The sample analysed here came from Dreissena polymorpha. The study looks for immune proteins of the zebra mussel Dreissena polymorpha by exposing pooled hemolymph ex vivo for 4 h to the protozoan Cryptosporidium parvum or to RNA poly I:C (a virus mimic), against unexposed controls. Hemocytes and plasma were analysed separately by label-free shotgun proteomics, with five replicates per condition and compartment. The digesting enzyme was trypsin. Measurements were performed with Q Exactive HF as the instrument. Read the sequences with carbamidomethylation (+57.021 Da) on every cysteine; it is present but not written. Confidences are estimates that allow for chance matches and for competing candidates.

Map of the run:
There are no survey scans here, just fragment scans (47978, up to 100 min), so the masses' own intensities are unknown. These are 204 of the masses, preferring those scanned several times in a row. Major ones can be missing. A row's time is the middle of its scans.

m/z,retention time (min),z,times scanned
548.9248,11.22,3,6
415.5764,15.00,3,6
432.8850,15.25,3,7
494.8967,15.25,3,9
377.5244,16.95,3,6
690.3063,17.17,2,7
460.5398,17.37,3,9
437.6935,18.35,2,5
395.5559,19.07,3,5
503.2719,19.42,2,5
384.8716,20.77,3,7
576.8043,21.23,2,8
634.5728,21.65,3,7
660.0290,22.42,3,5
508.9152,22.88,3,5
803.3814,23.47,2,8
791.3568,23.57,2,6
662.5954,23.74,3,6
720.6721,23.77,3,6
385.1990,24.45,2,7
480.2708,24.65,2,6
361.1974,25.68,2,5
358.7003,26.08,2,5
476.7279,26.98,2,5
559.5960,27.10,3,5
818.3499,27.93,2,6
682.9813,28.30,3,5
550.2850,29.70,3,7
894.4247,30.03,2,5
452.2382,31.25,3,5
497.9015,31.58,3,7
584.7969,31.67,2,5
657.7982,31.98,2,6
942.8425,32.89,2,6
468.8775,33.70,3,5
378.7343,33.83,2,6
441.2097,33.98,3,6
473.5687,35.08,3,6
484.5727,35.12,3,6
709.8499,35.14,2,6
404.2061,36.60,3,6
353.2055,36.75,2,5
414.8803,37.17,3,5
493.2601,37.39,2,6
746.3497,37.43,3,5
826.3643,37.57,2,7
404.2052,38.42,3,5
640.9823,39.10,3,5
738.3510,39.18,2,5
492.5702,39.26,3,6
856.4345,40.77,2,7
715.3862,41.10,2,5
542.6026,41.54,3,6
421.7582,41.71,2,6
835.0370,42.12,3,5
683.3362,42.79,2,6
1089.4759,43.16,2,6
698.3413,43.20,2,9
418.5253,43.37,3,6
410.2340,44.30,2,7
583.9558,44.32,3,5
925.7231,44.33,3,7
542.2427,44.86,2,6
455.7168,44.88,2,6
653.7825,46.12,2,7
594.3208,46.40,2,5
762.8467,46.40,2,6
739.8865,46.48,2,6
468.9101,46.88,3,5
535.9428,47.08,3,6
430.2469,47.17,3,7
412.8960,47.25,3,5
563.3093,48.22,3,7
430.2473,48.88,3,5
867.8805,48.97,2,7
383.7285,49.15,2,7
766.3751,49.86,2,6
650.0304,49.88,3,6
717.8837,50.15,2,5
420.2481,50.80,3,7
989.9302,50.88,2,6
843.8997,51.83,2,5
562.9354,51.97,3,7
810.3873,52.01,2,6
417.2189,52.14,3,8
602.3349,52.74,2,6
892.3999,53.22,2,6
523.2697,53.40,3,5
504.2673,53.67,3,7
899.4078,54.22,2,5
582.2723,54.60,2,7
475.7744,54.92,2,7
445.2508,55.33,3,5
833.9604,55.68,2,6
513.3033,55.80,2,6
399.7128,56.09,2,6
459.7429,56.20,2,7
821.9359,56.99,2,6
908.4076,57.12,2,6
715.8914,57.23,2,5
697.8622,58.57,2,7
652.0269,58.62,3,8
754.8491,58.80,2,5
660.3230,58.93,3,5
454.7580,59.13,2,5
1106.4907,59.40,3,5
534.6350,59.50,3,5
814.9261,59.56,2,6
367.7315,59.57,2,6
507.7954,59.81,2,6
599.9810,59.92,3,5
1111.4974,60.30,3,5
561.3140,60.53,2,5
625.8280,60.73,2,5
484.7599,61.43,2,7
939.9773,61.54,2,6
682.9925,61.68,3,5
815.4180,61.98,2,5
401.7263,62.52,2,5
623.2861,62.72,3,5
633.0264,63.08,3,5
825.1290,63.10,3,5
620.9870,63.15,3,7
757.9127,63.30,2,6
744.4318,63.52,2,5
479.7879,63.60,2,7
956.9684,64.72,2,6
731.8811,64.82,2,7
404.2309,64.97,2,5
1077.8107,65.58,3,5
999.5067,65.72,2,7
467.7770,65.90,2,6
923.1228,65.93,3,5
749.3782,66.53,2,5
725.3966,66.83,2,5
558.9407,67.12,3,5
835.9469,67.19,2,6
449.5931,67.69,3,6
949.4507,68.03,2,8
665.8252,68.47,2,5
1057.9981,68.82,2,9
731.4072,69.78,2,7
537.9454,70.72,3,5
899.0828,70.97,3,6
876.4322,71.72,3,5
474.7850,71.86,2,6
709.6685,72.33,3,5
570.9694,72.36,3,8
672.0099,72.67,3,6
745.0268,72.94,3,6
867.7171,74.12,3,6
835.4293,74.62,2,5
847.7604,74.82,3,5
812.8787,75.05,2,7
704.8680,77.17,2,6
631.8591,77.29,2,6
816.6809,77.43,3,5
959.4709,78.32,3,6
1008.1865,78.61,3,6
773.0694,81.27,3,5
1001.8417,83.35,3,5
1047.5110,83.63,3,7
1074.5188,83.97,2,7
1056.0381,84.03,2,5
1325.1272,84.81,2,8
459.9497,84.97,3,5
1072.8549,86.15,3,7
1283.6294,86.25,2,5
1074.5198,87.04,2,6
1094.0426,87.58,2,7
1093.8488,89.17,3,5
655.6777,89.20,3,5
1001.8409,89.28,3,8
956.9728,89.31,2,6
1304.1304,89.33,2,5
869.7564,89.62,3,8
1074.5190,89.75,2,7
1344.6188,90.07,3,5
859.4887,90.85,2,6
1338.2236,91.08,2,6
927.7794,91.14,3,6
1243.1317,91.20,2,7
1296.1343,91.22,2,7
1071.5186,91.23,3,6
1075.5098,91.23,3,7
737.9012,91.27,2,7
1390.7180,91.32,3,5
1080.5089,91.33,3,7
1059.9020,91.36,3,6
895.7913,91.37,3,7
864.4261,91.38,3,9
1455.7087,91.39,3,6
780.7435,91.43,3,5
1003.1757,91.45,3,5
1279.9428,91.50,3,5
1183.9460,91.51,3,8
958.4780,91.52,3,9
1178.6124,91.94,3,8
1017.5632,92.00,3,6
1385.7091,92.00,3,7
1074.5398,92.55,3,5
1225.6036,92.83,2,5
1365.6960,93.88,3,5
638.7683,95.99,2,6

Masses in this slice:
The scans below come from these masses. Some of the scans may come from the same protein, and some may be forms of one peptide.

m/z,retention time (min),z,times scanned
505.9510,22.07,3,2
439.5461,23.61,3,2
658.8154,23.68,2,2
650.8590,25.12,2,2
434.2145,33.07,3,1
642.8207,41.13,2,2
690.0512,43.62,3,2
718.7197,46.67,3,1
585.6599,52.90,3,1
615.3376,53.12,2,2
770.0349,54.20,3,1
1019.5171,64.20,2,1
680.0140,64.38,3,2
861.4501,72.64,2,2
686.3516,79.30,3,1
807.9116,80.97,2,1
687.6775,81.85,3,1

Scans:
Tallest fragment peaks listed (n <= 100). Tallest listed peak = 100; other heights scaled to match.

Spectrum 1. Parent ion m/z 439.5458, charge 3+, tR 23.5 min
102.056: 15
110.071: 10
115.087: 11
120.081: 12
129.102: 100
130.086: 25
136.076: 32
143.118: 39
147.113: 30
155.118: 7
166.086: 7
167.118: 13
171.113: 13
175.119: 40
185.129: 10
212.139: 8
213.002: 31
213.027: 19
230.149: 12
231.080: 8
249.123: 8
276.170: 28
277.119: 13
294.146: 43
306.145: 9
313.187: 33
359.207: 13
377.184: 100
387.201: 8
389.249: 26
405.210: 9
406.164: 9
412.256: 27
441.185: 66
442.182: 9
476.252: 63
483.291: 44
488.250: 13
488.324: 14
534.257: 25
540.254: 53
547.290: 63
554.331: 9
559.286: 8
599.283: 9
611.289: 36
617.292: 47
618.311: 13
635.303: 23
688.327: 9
Peak identities: y1 +K 147.113 | y2 +M[+15.9949] 294.146 | y3 +M[+15.9949] 441.185 | y4 +V 540.254 | y5 +A 611.289 | y5(2+) 306.145 | b2 +KF 276.170 | b3 +E 405.210 | b4 +E 534.257 | b5 +T 635.303 | y1-H2O 129.102 | y1-NH3 130.086 | y2-CH4SO 230.149 | y2-NH3 277.119 | y3-CH4SO 377.184 | y4-CH4SO 476.252 | y5-CH4SO 547.290 | b3-H2O 387.201 | b5-H2O 617.292 | b6-H2O 688.327 | imm(E) 102.056 | imm(F) 120.081
ID: KFEETAAVM[+15.9949]M[+15.9949]K
Certainty: 99%
From: MIB/HERC2 domain-containing protein (DPMN_061406, A0A9D4C7D6)

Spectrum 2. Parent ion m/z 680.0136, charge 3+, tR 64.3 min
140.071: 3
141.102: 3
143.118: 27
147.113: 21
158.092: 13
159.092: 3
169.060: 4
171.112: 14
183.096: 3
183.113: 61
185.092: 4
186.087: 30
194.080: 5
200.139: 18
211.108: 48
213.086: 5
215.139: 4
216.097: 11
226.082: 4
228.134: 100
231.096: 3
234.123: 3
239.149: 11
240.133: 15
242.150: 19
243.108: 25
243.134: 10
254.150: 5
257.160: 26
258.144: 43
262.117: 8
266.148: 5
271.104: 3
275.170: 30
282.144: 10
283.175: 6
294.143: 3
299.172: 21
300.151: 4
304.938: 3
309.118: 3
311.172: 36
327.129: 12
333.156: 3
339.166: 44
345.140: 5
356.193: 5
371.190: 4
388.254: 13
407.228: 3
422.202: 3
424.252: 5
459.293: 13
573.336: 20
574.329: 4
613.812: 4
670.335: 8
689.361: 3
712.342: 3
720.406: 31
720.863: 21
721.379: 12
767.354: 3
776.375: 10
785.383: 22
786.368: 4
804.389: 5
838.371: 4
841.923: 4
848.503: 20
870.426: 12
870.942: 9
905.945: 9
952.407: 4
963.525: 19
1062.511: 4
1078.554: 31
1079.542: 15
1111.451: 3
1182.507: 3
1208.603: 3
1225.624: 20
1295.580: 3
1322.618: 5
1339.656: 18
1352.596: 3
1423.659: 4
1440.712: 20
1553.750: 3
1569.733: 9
Peak identities: y1 +K 147.113 | y2 +Q 275.170 | y3 +L 388.254 | y4 +A 459.293 | y5 +N 573.336 | y6 +F 720.406 | y7 +K 848.503 | y8 +D 963.525 | y9 +D 1078.554 | y10 +F 1225.624 | y11 +N 1339.656 | y11(2+) 670.335 | y12 +T 1440.712 | y12(2+) 720.863 | y13 +E 1569.733 | y13(2+) 785.383 | y14(2+) +I 841.923 | y15(2+) +G 870.426 | y16(2+) +A 905.945 | b2 +LN 228.134 | b3 +A 299.172 | b4 +G 356.193 | y2-H2O 257.160 | y2-NH3 258.144 | y10-NH3 1208.603 | y11-NH3 1322.618 | y12-NH3(2+) 712.342 | y13-H2O(2+) 776.375 | b2-NH3 211.108 | b3-NH3 282.144 | b4-NH3 339.166 | a2 200.139 | int GI-CO 143.118 | int NA-CO 158.092 | int GI 171.112 | int NA 186.087 | int ET-H2O 213.086 | int IE-CO 215.139 | int TN 216.097 | int ET 231.096 | int NF-CO 234.123 | int LQ 242.150 | int NAG 243.108 | int IE 243.134 | int NF 262.117 | int ETN-H2O 327.129 | int FNA 333.156 | int ETN 345.140 | int AGIE 371.190
ID: LNAGIETNFDDKFNALQK
Certainty: 99%
From: MIB/HERC2 domain-containing protein (DPMN_061406, A0A9D4C7D6)

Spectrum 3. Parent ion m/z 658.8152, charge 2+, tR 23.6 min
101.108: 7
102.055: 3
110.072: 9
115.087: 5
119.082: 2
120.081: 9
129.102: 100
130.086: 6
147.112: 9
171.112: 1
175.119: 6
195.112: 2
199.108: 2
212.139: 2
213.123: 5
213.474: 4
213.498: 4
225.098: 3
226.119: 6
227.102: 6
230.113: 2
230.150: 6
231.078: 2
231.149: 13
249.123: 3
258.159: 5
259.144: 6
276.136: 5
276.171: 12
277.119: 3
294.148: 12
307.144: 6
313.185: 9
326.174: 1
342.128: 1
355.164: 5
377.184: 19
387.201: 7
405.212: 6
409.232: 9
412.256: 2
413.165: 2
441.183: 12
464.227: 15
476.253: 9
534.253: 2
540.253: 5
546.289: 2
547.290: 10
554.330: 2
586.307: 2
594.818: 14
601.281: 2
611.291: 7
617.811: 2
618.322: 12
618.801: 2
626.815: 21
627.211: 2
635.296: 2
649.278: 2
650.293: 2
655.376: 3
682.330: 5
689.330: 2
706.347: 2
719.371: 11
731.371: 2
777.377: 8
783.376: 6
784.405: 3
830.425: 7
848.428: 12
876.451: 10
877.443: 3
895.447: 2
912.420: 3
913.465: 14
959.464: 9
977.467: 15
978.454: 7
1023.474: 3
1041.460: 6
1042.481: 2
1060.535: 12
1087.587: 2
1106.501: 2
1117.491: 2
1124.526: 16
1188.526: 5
Same neutral mass as scan 1, in a different charge state and at about the same time. The peaks in common include scan 1's b3, b4, b5, y1, y2, y3, y4 and y5.
Peak identities: y1 +K 147.112 | y2 +M[+15.9949] 294.148 | y3 +M[+15.9949] 441.183 | y4 +V 540.253 | y5 +A 611.291 | y6 +A 682.330 | y7 +T 783.376 | y8 +E 912.420 | y9 +E 1041.460 | y10 +F 1188.526 | b2 +KF 276.171 | b3 +E 405.212 | b4 +E 534.253 | b5 +T 635.296 | b6 +A 706.347 | b7 +A 777.377 | b8 +V 876.451 | b9 +M[+15.9949] 1023.474 | y1-H2O 129.102 | y1-NH3 130.086 | y2-CH4SO 230.150 | y2-H2O 276.136 | y2-NH3 277.119 | y3-CH4SO 377.184 | y4-CH4SO 476.253 | y5-CH4SO 547.290 | y7-CH4SO 719.371 | y9-CH4SO 977.467 | y10-CH4SO 1124.526 | b2-H2O 258.159 | b2-NH3 259.144 | b3-H2O 387.201 | a1 101.108 | prec-CH4SO(2+) 626.815 | prec-NH3(2+) 650.293 | imm(E) 102.055 | imm(F) 120.081
ID: KFEETAAVM[+15.9949]M[+15.9949]K
Certainty: 99%
From: MIB/HERC2 domain-containing protein (DPMN_061406, A0A9D4C7D6)

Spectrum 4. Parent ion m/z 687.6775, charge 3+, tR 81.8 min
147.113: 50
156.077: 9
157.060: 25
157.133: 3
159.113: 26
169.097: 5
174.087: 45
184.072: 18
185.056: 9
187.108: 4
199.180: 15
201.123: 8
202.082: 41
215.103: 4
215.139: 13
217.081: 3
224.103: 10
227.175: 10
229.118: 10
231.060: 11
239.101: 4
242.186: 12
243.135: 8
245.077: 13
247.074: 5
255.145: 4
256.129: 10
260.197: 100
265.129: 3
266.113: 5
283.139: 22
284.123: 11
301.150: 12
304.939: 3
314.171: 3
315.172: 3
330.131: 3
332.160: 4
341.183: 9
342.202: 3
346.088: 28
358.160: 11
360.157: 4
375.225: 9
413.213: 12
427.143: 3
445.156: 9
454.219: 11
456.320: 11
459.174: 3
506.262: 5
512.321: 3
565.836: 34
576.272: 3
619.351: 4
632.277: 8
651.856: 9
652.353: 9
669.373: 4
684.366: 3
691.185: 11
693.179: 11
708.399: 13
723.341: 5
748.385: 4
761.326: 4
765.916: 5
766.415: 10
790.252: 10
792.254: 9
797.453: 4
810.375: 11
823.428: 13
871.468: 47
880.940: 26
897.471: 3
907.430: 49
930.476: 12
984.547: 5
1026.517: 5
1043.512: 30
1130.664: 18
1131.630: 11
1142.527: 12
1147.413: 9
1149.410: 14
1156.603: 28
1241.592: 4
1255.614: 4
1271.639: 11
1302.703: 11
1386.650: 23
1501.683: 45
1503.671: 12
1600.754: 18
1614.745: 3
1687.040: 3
Peak identities: y1 +K 147.113 | y2 +L 260.197 | y3 +D 375.225 | y4 +M 506.262 | y5 +I 619.351 | y6 +E 748.385 | y9 +IRL 1130.664 | y9(2+) 565.836 | y11 +GD 1302.703 | y11(2+) 651.856 | y12(2+) +I 708.399 | y13(2+) +D 765.916 | y14(2+) +D 823.428 | y15(2+) +D 880.940 | y16(2+) +V 930.476 | b2 +NS 202.082 | b3 +V 301.150 | y2-H2O 242.186 | b2-H2O 184.072 | b2-NH3 185.056 | b3-H2O 283.139 | b3-NH3 284.123 | a2 174.087 | int VDD 330.131 | int DDD 346.088 | int IMD 360.157 | int VDDD 445.156 | int DDDI 459.174 | int IRLE 512.321 | y11(2+) M+1 652.353
ID: NSVDDDIGDIRLEIMDLK
Certainty: 99%
From: a variant or close relative of MIB/HERC2 domain-containing protein (DPMN_061406, A0A9D4C7D6)

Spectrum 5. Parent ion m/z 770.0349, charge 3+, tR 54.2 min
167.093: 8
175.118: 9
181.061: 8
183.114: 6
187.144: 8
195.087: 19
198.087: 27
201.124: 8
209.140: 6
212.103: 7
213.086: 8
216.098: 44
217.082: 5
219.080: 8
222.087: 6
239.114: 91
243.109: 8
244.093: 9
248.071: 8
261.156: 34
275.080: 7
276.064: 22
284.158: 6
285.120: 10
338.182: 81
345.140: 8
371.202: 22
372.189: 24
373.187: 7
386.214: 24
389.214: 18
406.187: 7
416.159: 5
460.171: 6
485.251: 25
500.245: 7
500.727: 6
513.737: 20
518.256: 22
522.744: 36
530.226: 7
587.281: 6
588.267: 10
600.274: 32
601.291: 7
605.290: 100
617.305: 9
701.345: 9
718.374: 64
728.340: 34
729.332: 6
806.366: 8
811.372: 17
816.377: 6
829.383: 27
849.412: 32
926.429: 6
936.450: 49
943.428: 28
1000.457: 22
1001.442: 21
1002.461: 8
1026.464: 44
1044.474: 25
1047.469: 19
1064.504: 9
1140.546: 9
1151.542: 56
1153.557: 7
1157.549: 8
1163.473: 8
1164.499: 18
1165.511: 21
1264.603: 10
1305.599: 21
Peak identities: y2 +NK 261.156 | y3 +Q 389.214 | y4 +E 518.256 | y5 +S 605.290 | y6 +I 718.374 | y7 +M 849.412 | y8 +S 936.450 | y9 +Q 1064.504 | y10 +S 1151.542 | b2 +TH 239.114 | b3 +V 338.182 | b4 +F 485.251 | b5 +D 600.274 | b6 +Q 728.340 | b7 +T 829.383 | b8 +N 943.428 | b9 +T 1044.474 | b9(2+) 522.744 | b10 +L 1157.549 | y3-H2O 371.202 | y3-NH3 372.189 | y4-H2O 500.245 | y5-H2O 587.281 | y5-NH3 588.267 | y6-NH3 701.345 | y9-NH3 1047.469 | b7-H2O 811.372 | b7-H2O(2+) 406.187 | b9-H2O 1026.464 | b9-H2O(2+) 513.737 | int LS-H2O 183.114 | int TN-H2O 198.087 | int LS 201.124 | int TN 216.098 | int SE 217.082 | int SM 219.080 | int QN 243.109 | int DQ 244.093 | int DQT 345.140
ID: THVFDQTNTLSQSMISEQNK
Certainty: 99%
From: MIB/HERC2 domain-containing protein (DPMN_061406, A0A9D4C7D6)

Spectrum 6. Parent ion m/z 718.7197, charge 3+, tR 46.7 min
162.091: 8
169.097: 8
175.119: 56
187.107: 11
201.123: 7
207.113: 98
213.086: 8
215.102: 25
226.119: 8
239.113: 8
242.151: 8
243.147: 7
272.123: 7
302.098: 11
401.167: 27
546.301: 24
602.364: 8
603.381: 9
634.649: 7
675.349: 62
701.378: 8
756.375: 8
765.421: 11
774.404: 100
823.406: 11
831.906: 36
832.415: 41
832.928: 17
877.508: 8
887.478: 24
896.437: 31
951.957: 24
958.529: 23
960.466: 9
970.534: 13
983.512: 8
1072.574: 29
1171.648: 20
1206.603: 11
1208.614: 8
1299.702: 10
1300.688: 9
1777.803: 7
Peak identities: y1 +R 175.119 | y4 +KNE 546.301 | y5 +E 675.349 | y6 +V 774.404 | y7 +L 887.478 | y8 +A 958.529 | y9 +N 1072.574 | y10 +V 1171.648 | y11 +Q 1299.702 | y15(2+) 877.508 | y17(2+) +GE 970.534 | b2 +VD 215.102 | b3 +G 272.123 | b4 +E 401.167 | b9 983.512 | a2 187.107 | int LQ 242.151 | int NK 243.147 | int DGE 302.098
ID: VDGEVNKLQVNALVEKNER
Certainty: 99%
From: MIB/HERC2 domain-containing protein (DPMN_061406, A0A9D4C7D6)

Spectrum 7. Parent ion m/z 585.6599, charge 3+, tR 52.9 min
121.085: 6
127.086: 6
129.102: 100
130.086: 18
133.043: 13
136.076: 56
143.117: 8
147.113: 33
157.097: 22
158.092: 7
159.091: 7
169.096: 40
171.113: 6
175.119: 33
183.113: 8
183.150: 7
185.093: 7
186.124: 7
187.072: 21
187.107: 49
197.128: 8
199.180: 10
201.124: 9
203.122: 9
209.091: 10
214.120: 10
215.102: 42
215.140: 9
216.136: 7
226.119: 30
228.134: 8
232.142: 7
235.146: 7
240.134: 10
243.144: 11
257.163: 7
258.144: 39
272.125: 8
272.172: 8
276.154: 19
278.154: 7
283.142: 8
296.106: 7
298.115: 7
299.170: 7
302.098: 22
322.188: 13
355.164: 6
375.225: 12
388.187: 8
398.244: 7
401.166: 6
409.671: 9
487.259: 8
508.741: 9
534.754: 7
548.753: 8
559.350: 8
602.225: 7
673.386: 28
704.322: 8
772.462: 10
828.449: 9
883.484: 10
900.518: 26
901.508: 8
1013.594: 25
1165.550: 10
Relative to scan 6, this peptide measures about 399.18 Da lighter. Shared peaks include scan 6's b2, b3 and b4. Shifted by that mass: scan 6's y6 to 375.225 (y3 here), y8 to 559.350 (y5 here), y9 to 673.386 (y6 here), y10 to 772.462 (y7 here), y11 to 900.518 (y8 here).
Peak identities: y1 +K 147.113 | y2 +E 276.154 | y3 +V 375.225 | y5 +AL 559.350 | y6 +N 673.386 | y7 +V 772.462 | y8 +Q 900.518 | y9 +L 1013.594 | y15(2+) 828.449 | b2 +VD 215.102 | b3 +G 272.125 | b4 +E 401.166 | y1-H2O 129.102 | y1-NH3 130.086 | y2-H2O 258.144 | y8-NH3 883.484 | a2 187.107 | int NAL 299.170 | int DGE 302.098
ID: VDGEVNKLQVNALVEK
Certainty: 99%
From: MIB/HERC2 domain-containing protein (DPMN_061406, A0A9D4C7D6)

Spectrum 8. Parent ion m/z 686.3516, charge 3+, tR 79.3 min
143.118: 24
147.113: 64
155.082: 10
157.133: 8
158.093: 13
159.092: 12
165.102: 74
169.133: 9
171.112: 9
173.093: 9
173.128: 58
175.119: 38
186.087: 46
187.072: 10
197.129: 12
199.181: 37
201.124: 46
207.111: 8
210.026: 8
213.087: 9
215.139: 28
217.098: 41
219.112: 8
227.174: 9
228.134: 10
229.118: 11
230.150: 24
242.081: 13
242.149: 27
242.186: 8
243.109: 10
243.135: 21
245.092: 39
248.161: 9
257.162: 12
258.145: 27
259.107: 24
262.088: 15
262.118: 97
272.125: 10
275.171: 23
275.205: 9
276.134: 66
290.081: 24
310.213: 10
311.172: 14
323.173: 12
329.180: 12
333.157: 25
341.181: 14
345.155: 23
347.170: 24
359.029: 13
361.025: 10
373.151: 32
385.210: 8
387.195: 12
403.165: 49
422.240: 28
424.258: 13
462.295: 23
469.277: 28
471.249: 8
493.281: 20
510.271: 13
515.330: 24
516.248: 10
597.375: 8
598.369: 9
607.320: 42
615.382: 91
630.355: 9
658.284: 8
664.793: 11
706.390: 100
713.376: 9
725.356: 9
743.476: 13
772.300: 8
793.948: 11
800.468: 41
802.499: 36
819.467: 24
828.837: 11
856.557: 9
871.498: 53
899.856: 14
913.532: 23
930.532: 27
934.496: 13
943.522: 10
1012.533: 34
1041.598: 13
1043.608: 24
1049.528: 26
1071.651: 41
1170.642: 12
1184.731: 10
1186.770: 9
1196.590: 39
Peak identities: y1 +K 147.113 | y2 +Q 275.171 | y3 +F 422.240 | y4 +A 493.281 | y5 +N 607.320 | y6 +V 706.390 | y7 +I 819.467 | y8 +D 934.496 | y9 +D 1049.528 | y10 +F 1196.590 | y12(2+) +TK 713.376 | b2 +FN 262.118 | b3 +A 333.157 | y2-H2O 257.162 | y2-NH3 258.145 | b2-NH3 245.092 | b4-NH3 373.151 | int AGI 242.149 | int NAG 243.109 | int AFQ 347.170
ID: FNAGIETKFDDIVNAFQK
Certainty: 99%
From: a variant or close relative of MIB/HERC2 domain-containing protein (DPMN_061406, A0A9D4C7D6)

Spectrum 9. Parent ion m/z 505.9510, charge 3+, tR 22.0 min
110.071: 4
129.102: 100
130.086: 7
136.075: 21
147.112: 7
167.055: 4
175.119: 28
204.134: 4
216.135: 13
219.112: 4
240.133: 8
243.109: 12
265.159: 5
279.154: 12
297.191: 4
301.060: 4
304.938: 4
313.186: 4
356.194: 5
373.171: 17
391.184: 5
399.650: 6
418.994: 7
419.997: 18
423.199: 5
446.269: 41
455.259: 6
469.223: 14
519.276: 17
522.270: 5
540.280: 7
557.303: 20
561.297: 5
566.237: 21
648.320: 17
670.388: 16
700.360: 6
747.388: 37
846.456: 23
Peak identities: y1 +K 147.112 | y3 +ED 391.184 | y4 +K 519.276 | y5 +E 648.320 | y6 +V 747.388 | y7 +V 846.456 | b2 +SK 216.135 | b5 +VNQ 557.303 | b5(2+) 279.154 | b6 +L 670.388 | y1-H2O 129.102 | y1-NH3 130.086 | y3-H2O 373.171 | b3-H2O 297.191 | b5-NH3 540.280 | int NQL 356.194 | int VNQL 455.259
ID: SKVNQLVVEKEDK
Certainty: 99%
From: MIB/HERC2 domain-containing protein (DPMN_061406, A0A9D4C7D6)

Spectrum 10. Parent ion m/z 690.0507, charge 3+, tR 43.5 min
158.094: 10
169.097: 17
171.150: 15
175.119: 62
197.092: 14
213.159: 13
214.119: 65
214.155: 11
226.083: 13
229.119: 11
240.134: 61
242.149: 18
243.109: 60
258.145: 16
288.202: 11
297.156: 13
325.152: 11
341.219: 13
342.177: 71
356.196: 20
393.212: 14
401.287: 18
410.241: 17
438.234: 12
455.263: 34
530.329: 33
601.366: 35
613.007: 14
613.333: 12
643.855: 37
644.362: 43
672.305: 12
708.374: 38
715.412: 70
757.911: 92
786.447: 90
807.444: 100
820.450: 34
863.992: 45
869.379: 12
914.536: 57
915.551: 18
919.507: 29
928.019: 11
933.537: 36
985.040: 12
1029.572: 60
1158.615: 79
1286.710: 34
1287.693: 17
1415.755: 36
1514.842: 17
Peak identities: y1 +R 175.119 | y2 +L 288.202 | y3 +L 401.287 | y4 +E 530.329 | y5 +A 601.366 | y6 +N 715.412 | y7 +A 786.447 | y8 +K 914.536 | y9 +D 1029.572 | y10 +E 1158.615 | y11 +K 1286.710 | y11(2+) 643.855 | y12 +E 1415.755 | y12(2+) 708.374 | y13(2+) +V 757.911 | y14(2+) +V 807.444 | y15(2+) +L 863.992 | y16(2+) +Q 928.019 | y17(2+) +N 985.040 | b2 +VN 214.119 | b3 +Q 342.177 | b4 +L 455.263 | y1-NH3 158.094 | y16-NH3(2+) 919.507 | b2-NH3 197.092 | b3-NH3 325.152 | b4-NH3 438.234 | int LV 213.159 | int QL-CO 214.155 | int VE 229.119 | int EK-H2O 240.134 | int QL 242.149 | int NQ 243.109 | int EK 258.145 | int QLV 341.219 | int NQL 356.196 | y11(2+) M+1 644.362
ID: VNQLVVEKEDKANAELLR
Certainty: 99%
From: MIB/HERC2 domain-containing protein (DPMN_061406, A0A9D4C7D6)

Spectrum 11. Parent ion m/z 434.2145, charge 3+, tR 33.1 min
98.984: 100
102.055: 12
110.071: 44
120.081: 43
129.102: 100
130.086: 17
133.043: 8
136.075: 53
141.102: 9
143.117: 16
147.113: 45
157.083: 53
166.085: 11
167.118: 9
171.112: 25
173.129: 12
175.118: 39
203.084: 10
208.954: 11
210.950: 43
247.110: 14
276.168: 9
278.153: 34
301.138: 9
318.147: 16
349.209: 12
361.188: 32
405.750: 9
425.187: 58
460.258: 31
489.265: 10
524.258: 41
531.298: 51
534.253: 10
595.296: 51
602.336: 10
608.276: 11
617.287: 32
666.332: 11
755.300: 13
Against scan 1, this peptide measures about 15.99 Da lighter. Shared peaks include scan 1's b2, b4 and y1. Shifted by that mass: that scan's y2 to 278.153, y3 to 425.187, y4 to 524.258, y5 to 595.296.
Peak identities: y1 +K 147.113 | y2 +M 278.153 | y3 +M[+15.9949] 425.187 | y4 +V 524.258 | y5 +A 595.296 | y6 +A 666.332 | b2 +KF 276.168 | b4 +EE 534.253 | y1-H2O 129.102 | y1-NH3 130.086 | y3-CH4SO 361.188 | y4-CH4SO 460.258 | y5-CH4SO 531.298 | y6-CH4SO 602.336 | b5-H2O 617.287 | int AVM[+15.9949] 318.147 | imm(E) 102.055 | imm(F) 120.081
ID: KFEETAAVM[+15.9949]MK
Certainty: 95%
Competing matches: KFEETAAVMM[+15.9949]K, probability 5%
From: MIB/HERC2 domain-containing protein (DPMN_061406, A0A9D4C7D6)

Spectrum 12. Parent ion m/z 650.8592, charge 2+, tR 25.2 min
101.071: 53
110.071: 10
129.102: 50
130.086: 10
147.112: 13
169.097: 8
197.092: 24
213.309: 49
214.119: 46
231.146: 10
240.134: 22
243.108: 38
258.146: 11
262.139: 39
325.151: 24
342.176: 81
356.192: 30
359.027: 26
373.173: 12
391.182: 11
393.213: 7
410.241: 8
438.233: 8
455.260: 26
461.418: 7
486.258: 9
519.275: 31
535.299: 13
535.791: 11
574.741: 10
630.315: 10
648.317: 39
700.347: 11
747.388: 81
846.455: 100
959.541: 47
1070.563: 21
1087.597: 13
Relative to scan 9, this peptide measures about 215.13 Da lighter. Shared peaks include that scan's y1, y3, y4, y5, y6 and y7. Shifted by that mass: scan 9's b5 to 342.176 (b3 here), b6 to 455.260 (b4 here).
Peak identities: y1 +K 147.112 | y2 +D 262.139 | y3 +E 391.182 | y4 +K 519.275 | y5 +E 648.317 | y6 +V 747.388 | y7 +V 846.455 | y8 +L 959.541 | y9 +Q 1087.597 | b2 +VN 214.119 | b3 +Q 342.176 | b4 +L 455.260 | y1-H2O 129.102 | y1-NH3 130.086 | y3-H2O 373.173 | y9-NH3 1070.563 | y9-H2O(2+) 535.299 | y9-NH3(2+) 535.791 | b2-NH3 197.092 | b3-NH3 325.151 | b4-NH3 438.233 | int EK-H2O 240.134 | int NQ 243.108 | int EK 258.146 | int NQL 356.192 | int VEKE 486.258 | imm(Q) 101.071
ID: VNQLVVEKEDK
Certainty: 99%
From: MIB/HERC2 domain-containing protein (DPMN_061406, A0A9D4C7D6)

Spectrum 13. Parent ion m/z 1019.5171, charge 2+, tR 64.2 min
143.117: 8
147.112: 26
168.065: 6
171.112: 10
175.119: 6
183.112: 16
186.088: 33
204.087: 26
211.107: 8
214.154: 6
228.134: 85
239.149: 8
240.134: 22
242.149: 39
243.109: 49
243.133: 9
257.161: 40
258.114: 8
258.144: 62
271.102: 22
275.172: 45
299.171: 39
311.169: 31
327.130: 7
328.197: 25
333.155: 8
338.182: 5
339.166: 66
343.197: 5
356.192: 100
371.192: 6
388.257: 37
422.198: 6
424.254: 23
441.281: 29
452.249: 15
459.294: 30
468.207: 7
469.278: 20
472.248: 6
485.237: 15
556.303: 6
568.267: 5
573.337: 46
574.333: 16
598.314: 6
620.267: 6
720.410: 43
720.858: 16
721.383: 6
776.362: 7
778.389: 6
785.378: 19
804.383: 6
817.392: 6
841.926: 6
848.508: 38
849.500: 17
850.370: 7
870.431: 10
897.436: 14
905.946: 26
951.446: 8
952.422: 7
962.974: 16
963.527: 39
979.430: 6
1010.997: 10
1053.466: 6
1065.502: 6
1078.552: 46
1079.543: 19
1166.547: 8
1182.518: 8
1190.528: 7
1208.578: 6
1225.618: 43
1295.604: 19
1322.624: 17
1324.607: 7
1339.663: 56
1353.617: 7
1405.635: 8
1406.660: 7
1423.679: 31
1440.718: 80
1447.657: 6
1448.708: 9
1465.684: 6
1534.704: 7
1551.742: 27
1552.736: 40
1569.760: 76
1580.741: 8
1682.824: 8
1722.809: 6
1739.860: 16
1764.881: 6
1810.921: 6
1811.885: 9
The same neutral mass as scan 2, at another charge and at about the same time. Shared peaks include that scan's y11, y12, y12(2+), y13, y13(2+), y14(2+), y15(2+) and y16(2+).
Peak identities: y1 +K 147.112 | y2 +Q 275.172 | y3 +L 388.257 | y4 +A 459.294 | y5 +N 573.337 | y6 +F 720.410 | y7 +K 848.508 | y8 +D 963.527 | y9 +D 1078.552 | y10 +F 1225.618 | y11 +N 1339.663 | y12 +T 1440.718 | y12(2+) 720.858 | y13 +E 1569.760 | y13(2+) 785.378 | y14 +I 1682.824 | y14(2+) 841.926 | y15 +G 1739.860 | y15(2+) 870.431 | y16 +A 1810.921 | y16(2+) 905.946 | y17(2+) +N 962.974 | b2 +LN 228.134 | b3 +A 299.171 | b4 +G 356.192 | b5 +I 469.278 | b6 +E 598.314 | b11 1190.528 | b13 +KF 1465.684 | y2-H2O 257.161 | y2-NH3 258.144 | y4-H2O 441.281 | y5-NH3 556.303 | y10-NH3 1208.578 | y11-NH3 1322.624 | y12-NH3 1423.679 | y13-H2O 1551.742 | y13-NH3 1552.736 | y13-H2O(2+) 776.362 | y15-NH3 1722.809 | y16-NH3(2+) 897.436 | b2-NH3 211.107 | b4-H2O 338.182 | b4-NH3 339.166 | b5-NH3 452.249 | b15-NH3(2+) 817.392 | a4 328.197 | prec-NH3(2+) 1010.997 | int GI-CO 143.117 | int GI 171.112 | int NA 186.088 | int LQ-CO 214.154 | int LQ 242.149 | int NAG 243.109 | int IE 243.133 | int FNA 333.155 | int AGIE 371.192
ID: LNAGIETNFDDKFNALQK
Certainty: 99%
From: MIB/HERC2 domain-containing protein (DPMN_061406, A0A9D4C7D6)

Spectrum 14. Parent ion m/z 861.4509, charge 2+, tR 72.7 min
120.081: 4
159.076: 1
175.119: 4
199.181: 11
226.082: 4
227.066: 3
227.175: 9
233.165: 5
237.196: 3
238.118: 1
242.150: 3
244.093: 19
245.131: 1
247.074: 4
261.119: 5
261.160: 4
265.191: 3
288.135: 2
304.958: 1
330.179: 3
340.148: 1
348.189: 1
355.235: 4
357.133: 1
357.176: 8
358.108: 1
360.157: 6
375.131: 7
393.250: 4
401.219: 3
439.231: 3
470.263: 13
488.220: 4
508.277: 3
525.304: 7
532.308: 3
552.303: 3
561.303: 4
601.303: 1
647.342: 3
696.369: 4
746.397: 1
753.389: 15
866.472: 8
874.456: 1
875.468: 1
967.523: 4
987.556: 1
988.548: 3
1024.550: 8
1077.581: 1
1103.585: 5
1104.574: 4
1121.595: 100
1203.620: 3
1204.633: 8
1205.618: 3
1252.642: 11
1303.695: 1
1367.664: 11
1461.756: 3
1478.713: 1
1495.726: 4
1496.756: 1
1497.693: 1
Peak identities: -
ID: unidentified

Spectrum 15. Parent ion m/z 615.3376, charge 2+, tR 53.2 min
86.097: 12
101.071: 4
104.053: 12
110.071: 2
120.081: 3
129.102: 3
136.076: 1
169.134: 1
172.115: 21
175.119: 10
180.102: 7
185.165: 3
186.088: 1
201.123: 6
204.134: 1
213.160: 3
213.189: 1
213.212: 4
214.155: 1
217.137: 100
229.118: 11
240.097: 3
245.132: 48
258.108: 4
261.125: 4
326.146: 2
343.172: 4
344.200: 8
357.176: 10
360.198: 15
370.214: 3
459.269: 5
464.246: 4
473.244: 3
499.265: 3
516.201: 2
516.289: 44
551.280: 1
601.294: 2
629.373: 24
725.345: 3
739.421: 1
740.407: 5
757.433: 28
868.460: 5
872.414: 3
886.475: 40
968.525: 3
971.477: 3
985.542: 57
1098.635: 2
Peak identities: y1 +R 175.119 | y3 +GQ 360.198 | y4 +V 459.269 | y5 +G 516.289 | y6 +I 629.373 | y7 +Q 757.433 | y8 +E 886.475 | y9 +V 985.542 | y10 +I 1098.635 | b2 +MI 245.132 | b3 +V 344.200 | b4 +E 473.244 | y3-NH3 343.172 | y5-NH3 499.265 | y7-NH3 740.407 | y8-H2O 868.460 | y9-NH3 968.525 | a2 217.137 | int IV-CO 185.165 | int GQ 186.088 | int VE-CO 201.123 | int IV 213.160 | int VE 229.118 | int EQ-H2O 240.097 | int EQ 258.108 | int VEQ 357.176 | imm(L/I) 86.097 | imm(Q) 101.071 | imm(M) 104.053
ID: MIVEQIGVGQR
Certainty: 99%
From: a variant or close relative of MIB/HERC2 domain-containing protein (DPMN_061406, A0A9D4C7D6)

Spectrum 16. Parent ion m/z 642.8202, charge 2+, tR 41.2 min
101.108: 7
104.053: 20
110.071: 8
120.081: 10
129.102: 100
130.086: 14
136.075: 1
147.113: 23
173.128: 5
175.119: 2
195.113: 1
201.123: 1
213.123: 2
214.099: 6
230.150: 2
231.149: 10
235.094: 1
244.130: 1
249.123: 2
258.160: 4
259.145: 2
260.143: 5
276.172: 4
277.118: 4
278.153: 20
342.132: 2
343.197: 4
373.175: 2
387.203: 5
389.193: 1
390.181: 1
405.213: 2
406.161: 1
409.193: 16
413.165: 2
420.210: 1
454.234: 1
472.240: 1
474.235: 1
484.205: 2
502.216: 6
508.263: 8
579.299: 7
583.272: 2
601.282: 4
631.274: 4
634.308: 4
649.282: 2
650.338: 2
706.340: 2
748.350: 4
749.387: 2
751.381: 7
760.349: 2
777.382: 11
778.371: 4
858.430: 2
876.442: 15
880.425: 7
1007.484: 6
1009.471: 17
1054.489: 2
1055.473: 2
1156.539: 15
Against scan 11, this peptide measures about 16.00 Da lighter. Recurring here: scan 11's b2, y1 and y2. Shifted by that mass: that scan's y3 to 409.193, y4 to 508.263, y5 to 579.299, y6 to 650.338.
Peak identities: y1 +K 147.113 | y2 +M 278.153 | y3 +M 409.193 | y4 +V 508.263 | y5 +A 579.299 | y6 +A 650.338 | y7 +T 751.381 | y8 +E 880.425 | y9 +E 1009.471 | y10 +F 1156.539 | b2 +KF 276.172 | b3 +E 405.213 | b6 +ETA 706.340 | b7 +A 777.382 | b7(2+) 389.193 | b8 +V 876.442 | b9 +M 1007.484 | y1-H2O 129.102 | y1-NH3 130.086 | y2-H2O 260.143 | b2-H2O 258.160 | b2-NH3 259.145 | b3-H2O 387.203 | b7-NH3 760.349 | b8-H2O 858.430 | a1 101.108 | a7 749.387 | prec-NH3(2+) 634.308 | int TAA 244.130 | int FE-CO 249.123 | int FE 277.118 | int TAAV 343.197 | int FEE 406.161 | imm(M) 104.053 | imm(F) 120.081
ID: KFEETAAVMMK
Certainty: 99%
From: MIB/HERC2 domain-containing protein (DPMN_061406, A0A9D4C7D6)

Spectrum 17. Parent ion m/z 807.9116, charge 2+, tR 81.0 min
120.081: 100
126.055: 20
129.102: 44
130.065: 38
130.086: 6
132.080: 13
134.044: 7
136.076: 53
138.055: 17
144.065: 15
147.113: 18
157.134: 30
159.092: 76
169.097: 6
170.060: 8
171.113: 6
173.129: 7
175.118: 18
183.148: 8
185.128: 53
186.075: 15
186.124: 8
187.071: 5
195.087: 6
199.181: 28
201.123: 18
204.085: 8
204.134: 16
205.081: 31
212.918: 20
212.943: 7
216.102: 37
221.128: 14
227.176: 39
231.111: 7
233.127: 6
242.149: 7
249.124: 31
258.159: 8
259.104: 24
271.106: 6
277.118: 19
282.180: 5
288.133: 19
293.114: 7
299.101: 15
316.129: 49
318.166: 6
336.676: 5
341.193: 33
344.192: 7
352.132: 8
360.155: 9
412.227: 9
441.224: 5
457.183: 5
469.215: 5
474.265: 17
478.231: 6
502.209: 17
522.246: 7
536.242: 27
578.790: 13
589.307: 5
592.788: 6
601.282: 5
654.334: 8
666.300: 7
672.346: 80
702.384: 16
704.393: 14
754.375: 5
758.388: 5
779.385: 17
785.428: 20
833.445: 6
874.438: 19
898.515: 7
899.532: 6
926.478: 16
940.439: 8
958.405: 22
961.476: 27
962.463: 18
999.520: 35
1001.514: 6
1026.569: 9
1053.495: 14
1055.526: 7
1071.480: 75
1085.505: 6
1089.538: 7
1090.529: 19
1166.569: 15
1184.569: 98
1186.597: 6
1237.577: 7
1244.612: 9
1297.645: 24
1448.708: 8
Peak identities: y1 +D 134.044 | y2 +A 205.081 | y3 +L 318.166 | b3 +MGY 352.132 | b6 +EGK 666.300 | b8 +YE 958.405 | b9 +L 1071.480 | b9(2+) 536.242 | b10 +L 1184.569 | b10(2+) 592.788 | b11 +I 1297.645 | y2-H2O 187.071 | b10-H2O 1166.569 | int YEGK 478.231 | imm(Y) 136.076
ID: MGYEGKYELLILAD
Certainty: 99%
From: a variant or close relative of MIB/HERC2 domain-containing protein (DPMN_061406, A0A9D4C7D6)

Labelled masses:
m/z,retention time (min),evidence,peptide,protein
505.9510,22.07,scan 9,SKVNQLVVEKEDK,MIB/HERC2 domain-containing protein (A0A9D4C7D6)
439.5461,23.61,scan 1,KFEETAAVM[+15.9949]M[+15.9949]K,MIB/HERC2 domain-containing protein (A0A9D4C7D6)
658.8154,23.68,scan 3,KFEETAAVM[+15.9949]M[+15.9949]K,MIB/HERC2 domain-containing protein (A0A9D4C7D6)
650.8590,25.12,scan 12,VNQLVVEKEDK,MIB/HERC2 domain-containing protein (A0A9D4C7D6)
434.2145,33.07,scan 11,KFEETAAVM[+15.9949]MK (site uncertain),MIB/HERC2 domain-containing protein (A0A9D4C7D6)
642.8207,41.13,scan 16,KFEETAAVMMK,MIB/HERC2 domain-containing protein (A0A9D4C7D6)
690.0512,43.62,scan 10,VNQLVVEKEDKANAELLR,MIB/HERC2 domain-containing protein (A0A9D4C7D6)
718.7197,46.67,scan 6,VDGEVNKLQVNALVEKNER,MIB/HERC2 domain-containing protein (A0A9D4C7D6)
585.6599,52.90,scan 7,VDGEVNKLQVNALVEK,MIB/HERC2 domain-containing protein (A0A9D4C7D6)
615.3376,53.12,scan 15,MIVEQIGVGQR,a variant or close relative of MIB/HERC2 domain-containing protein (A0A9D4C7D6)
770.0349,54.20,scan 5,THVFDQTNTLSQSMISEQNK,MIB/HERC2 domain-containing protein (A0A9D4C7D6)
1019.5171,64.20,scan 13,LNAGIETNFDDKFNALQK,MIB/HERC2 domain-containing protein (A0A9D4C7D6)
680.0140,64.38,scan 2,LNAGIETNFDDKFNALQK,MIB/HERC2 domain-containing protein (A0A9D4C7D6)
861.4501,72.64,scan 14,unassigned,-
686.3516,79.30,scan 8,FNAGIETKFDDIVNAFQK,a variant or close relative of MIB/HERC2 domain-containing protein (A0A9D4C7D6)
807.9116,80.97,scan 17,MGYEGKYELLILAD,a variant or close relative of MIB/HERC2 domain-containing protein (A0A9D4C7D6)
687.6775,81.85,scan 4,NSVDDDIGDIRLEIMDLK,a variant or close relative of MIB/HERC2 domain-containing protein (A0A9D4C7D6)

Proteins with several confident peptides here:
- Scans 1, 2, 3, 4, 5, 6, 7, 8, 9, 10, 11, 12, 13, 15, 16 and 17: 12 peptides of MIB/HERC2 domain-containing protein (DPMN_061406, A0A9D4C7D6) or of its close relatives.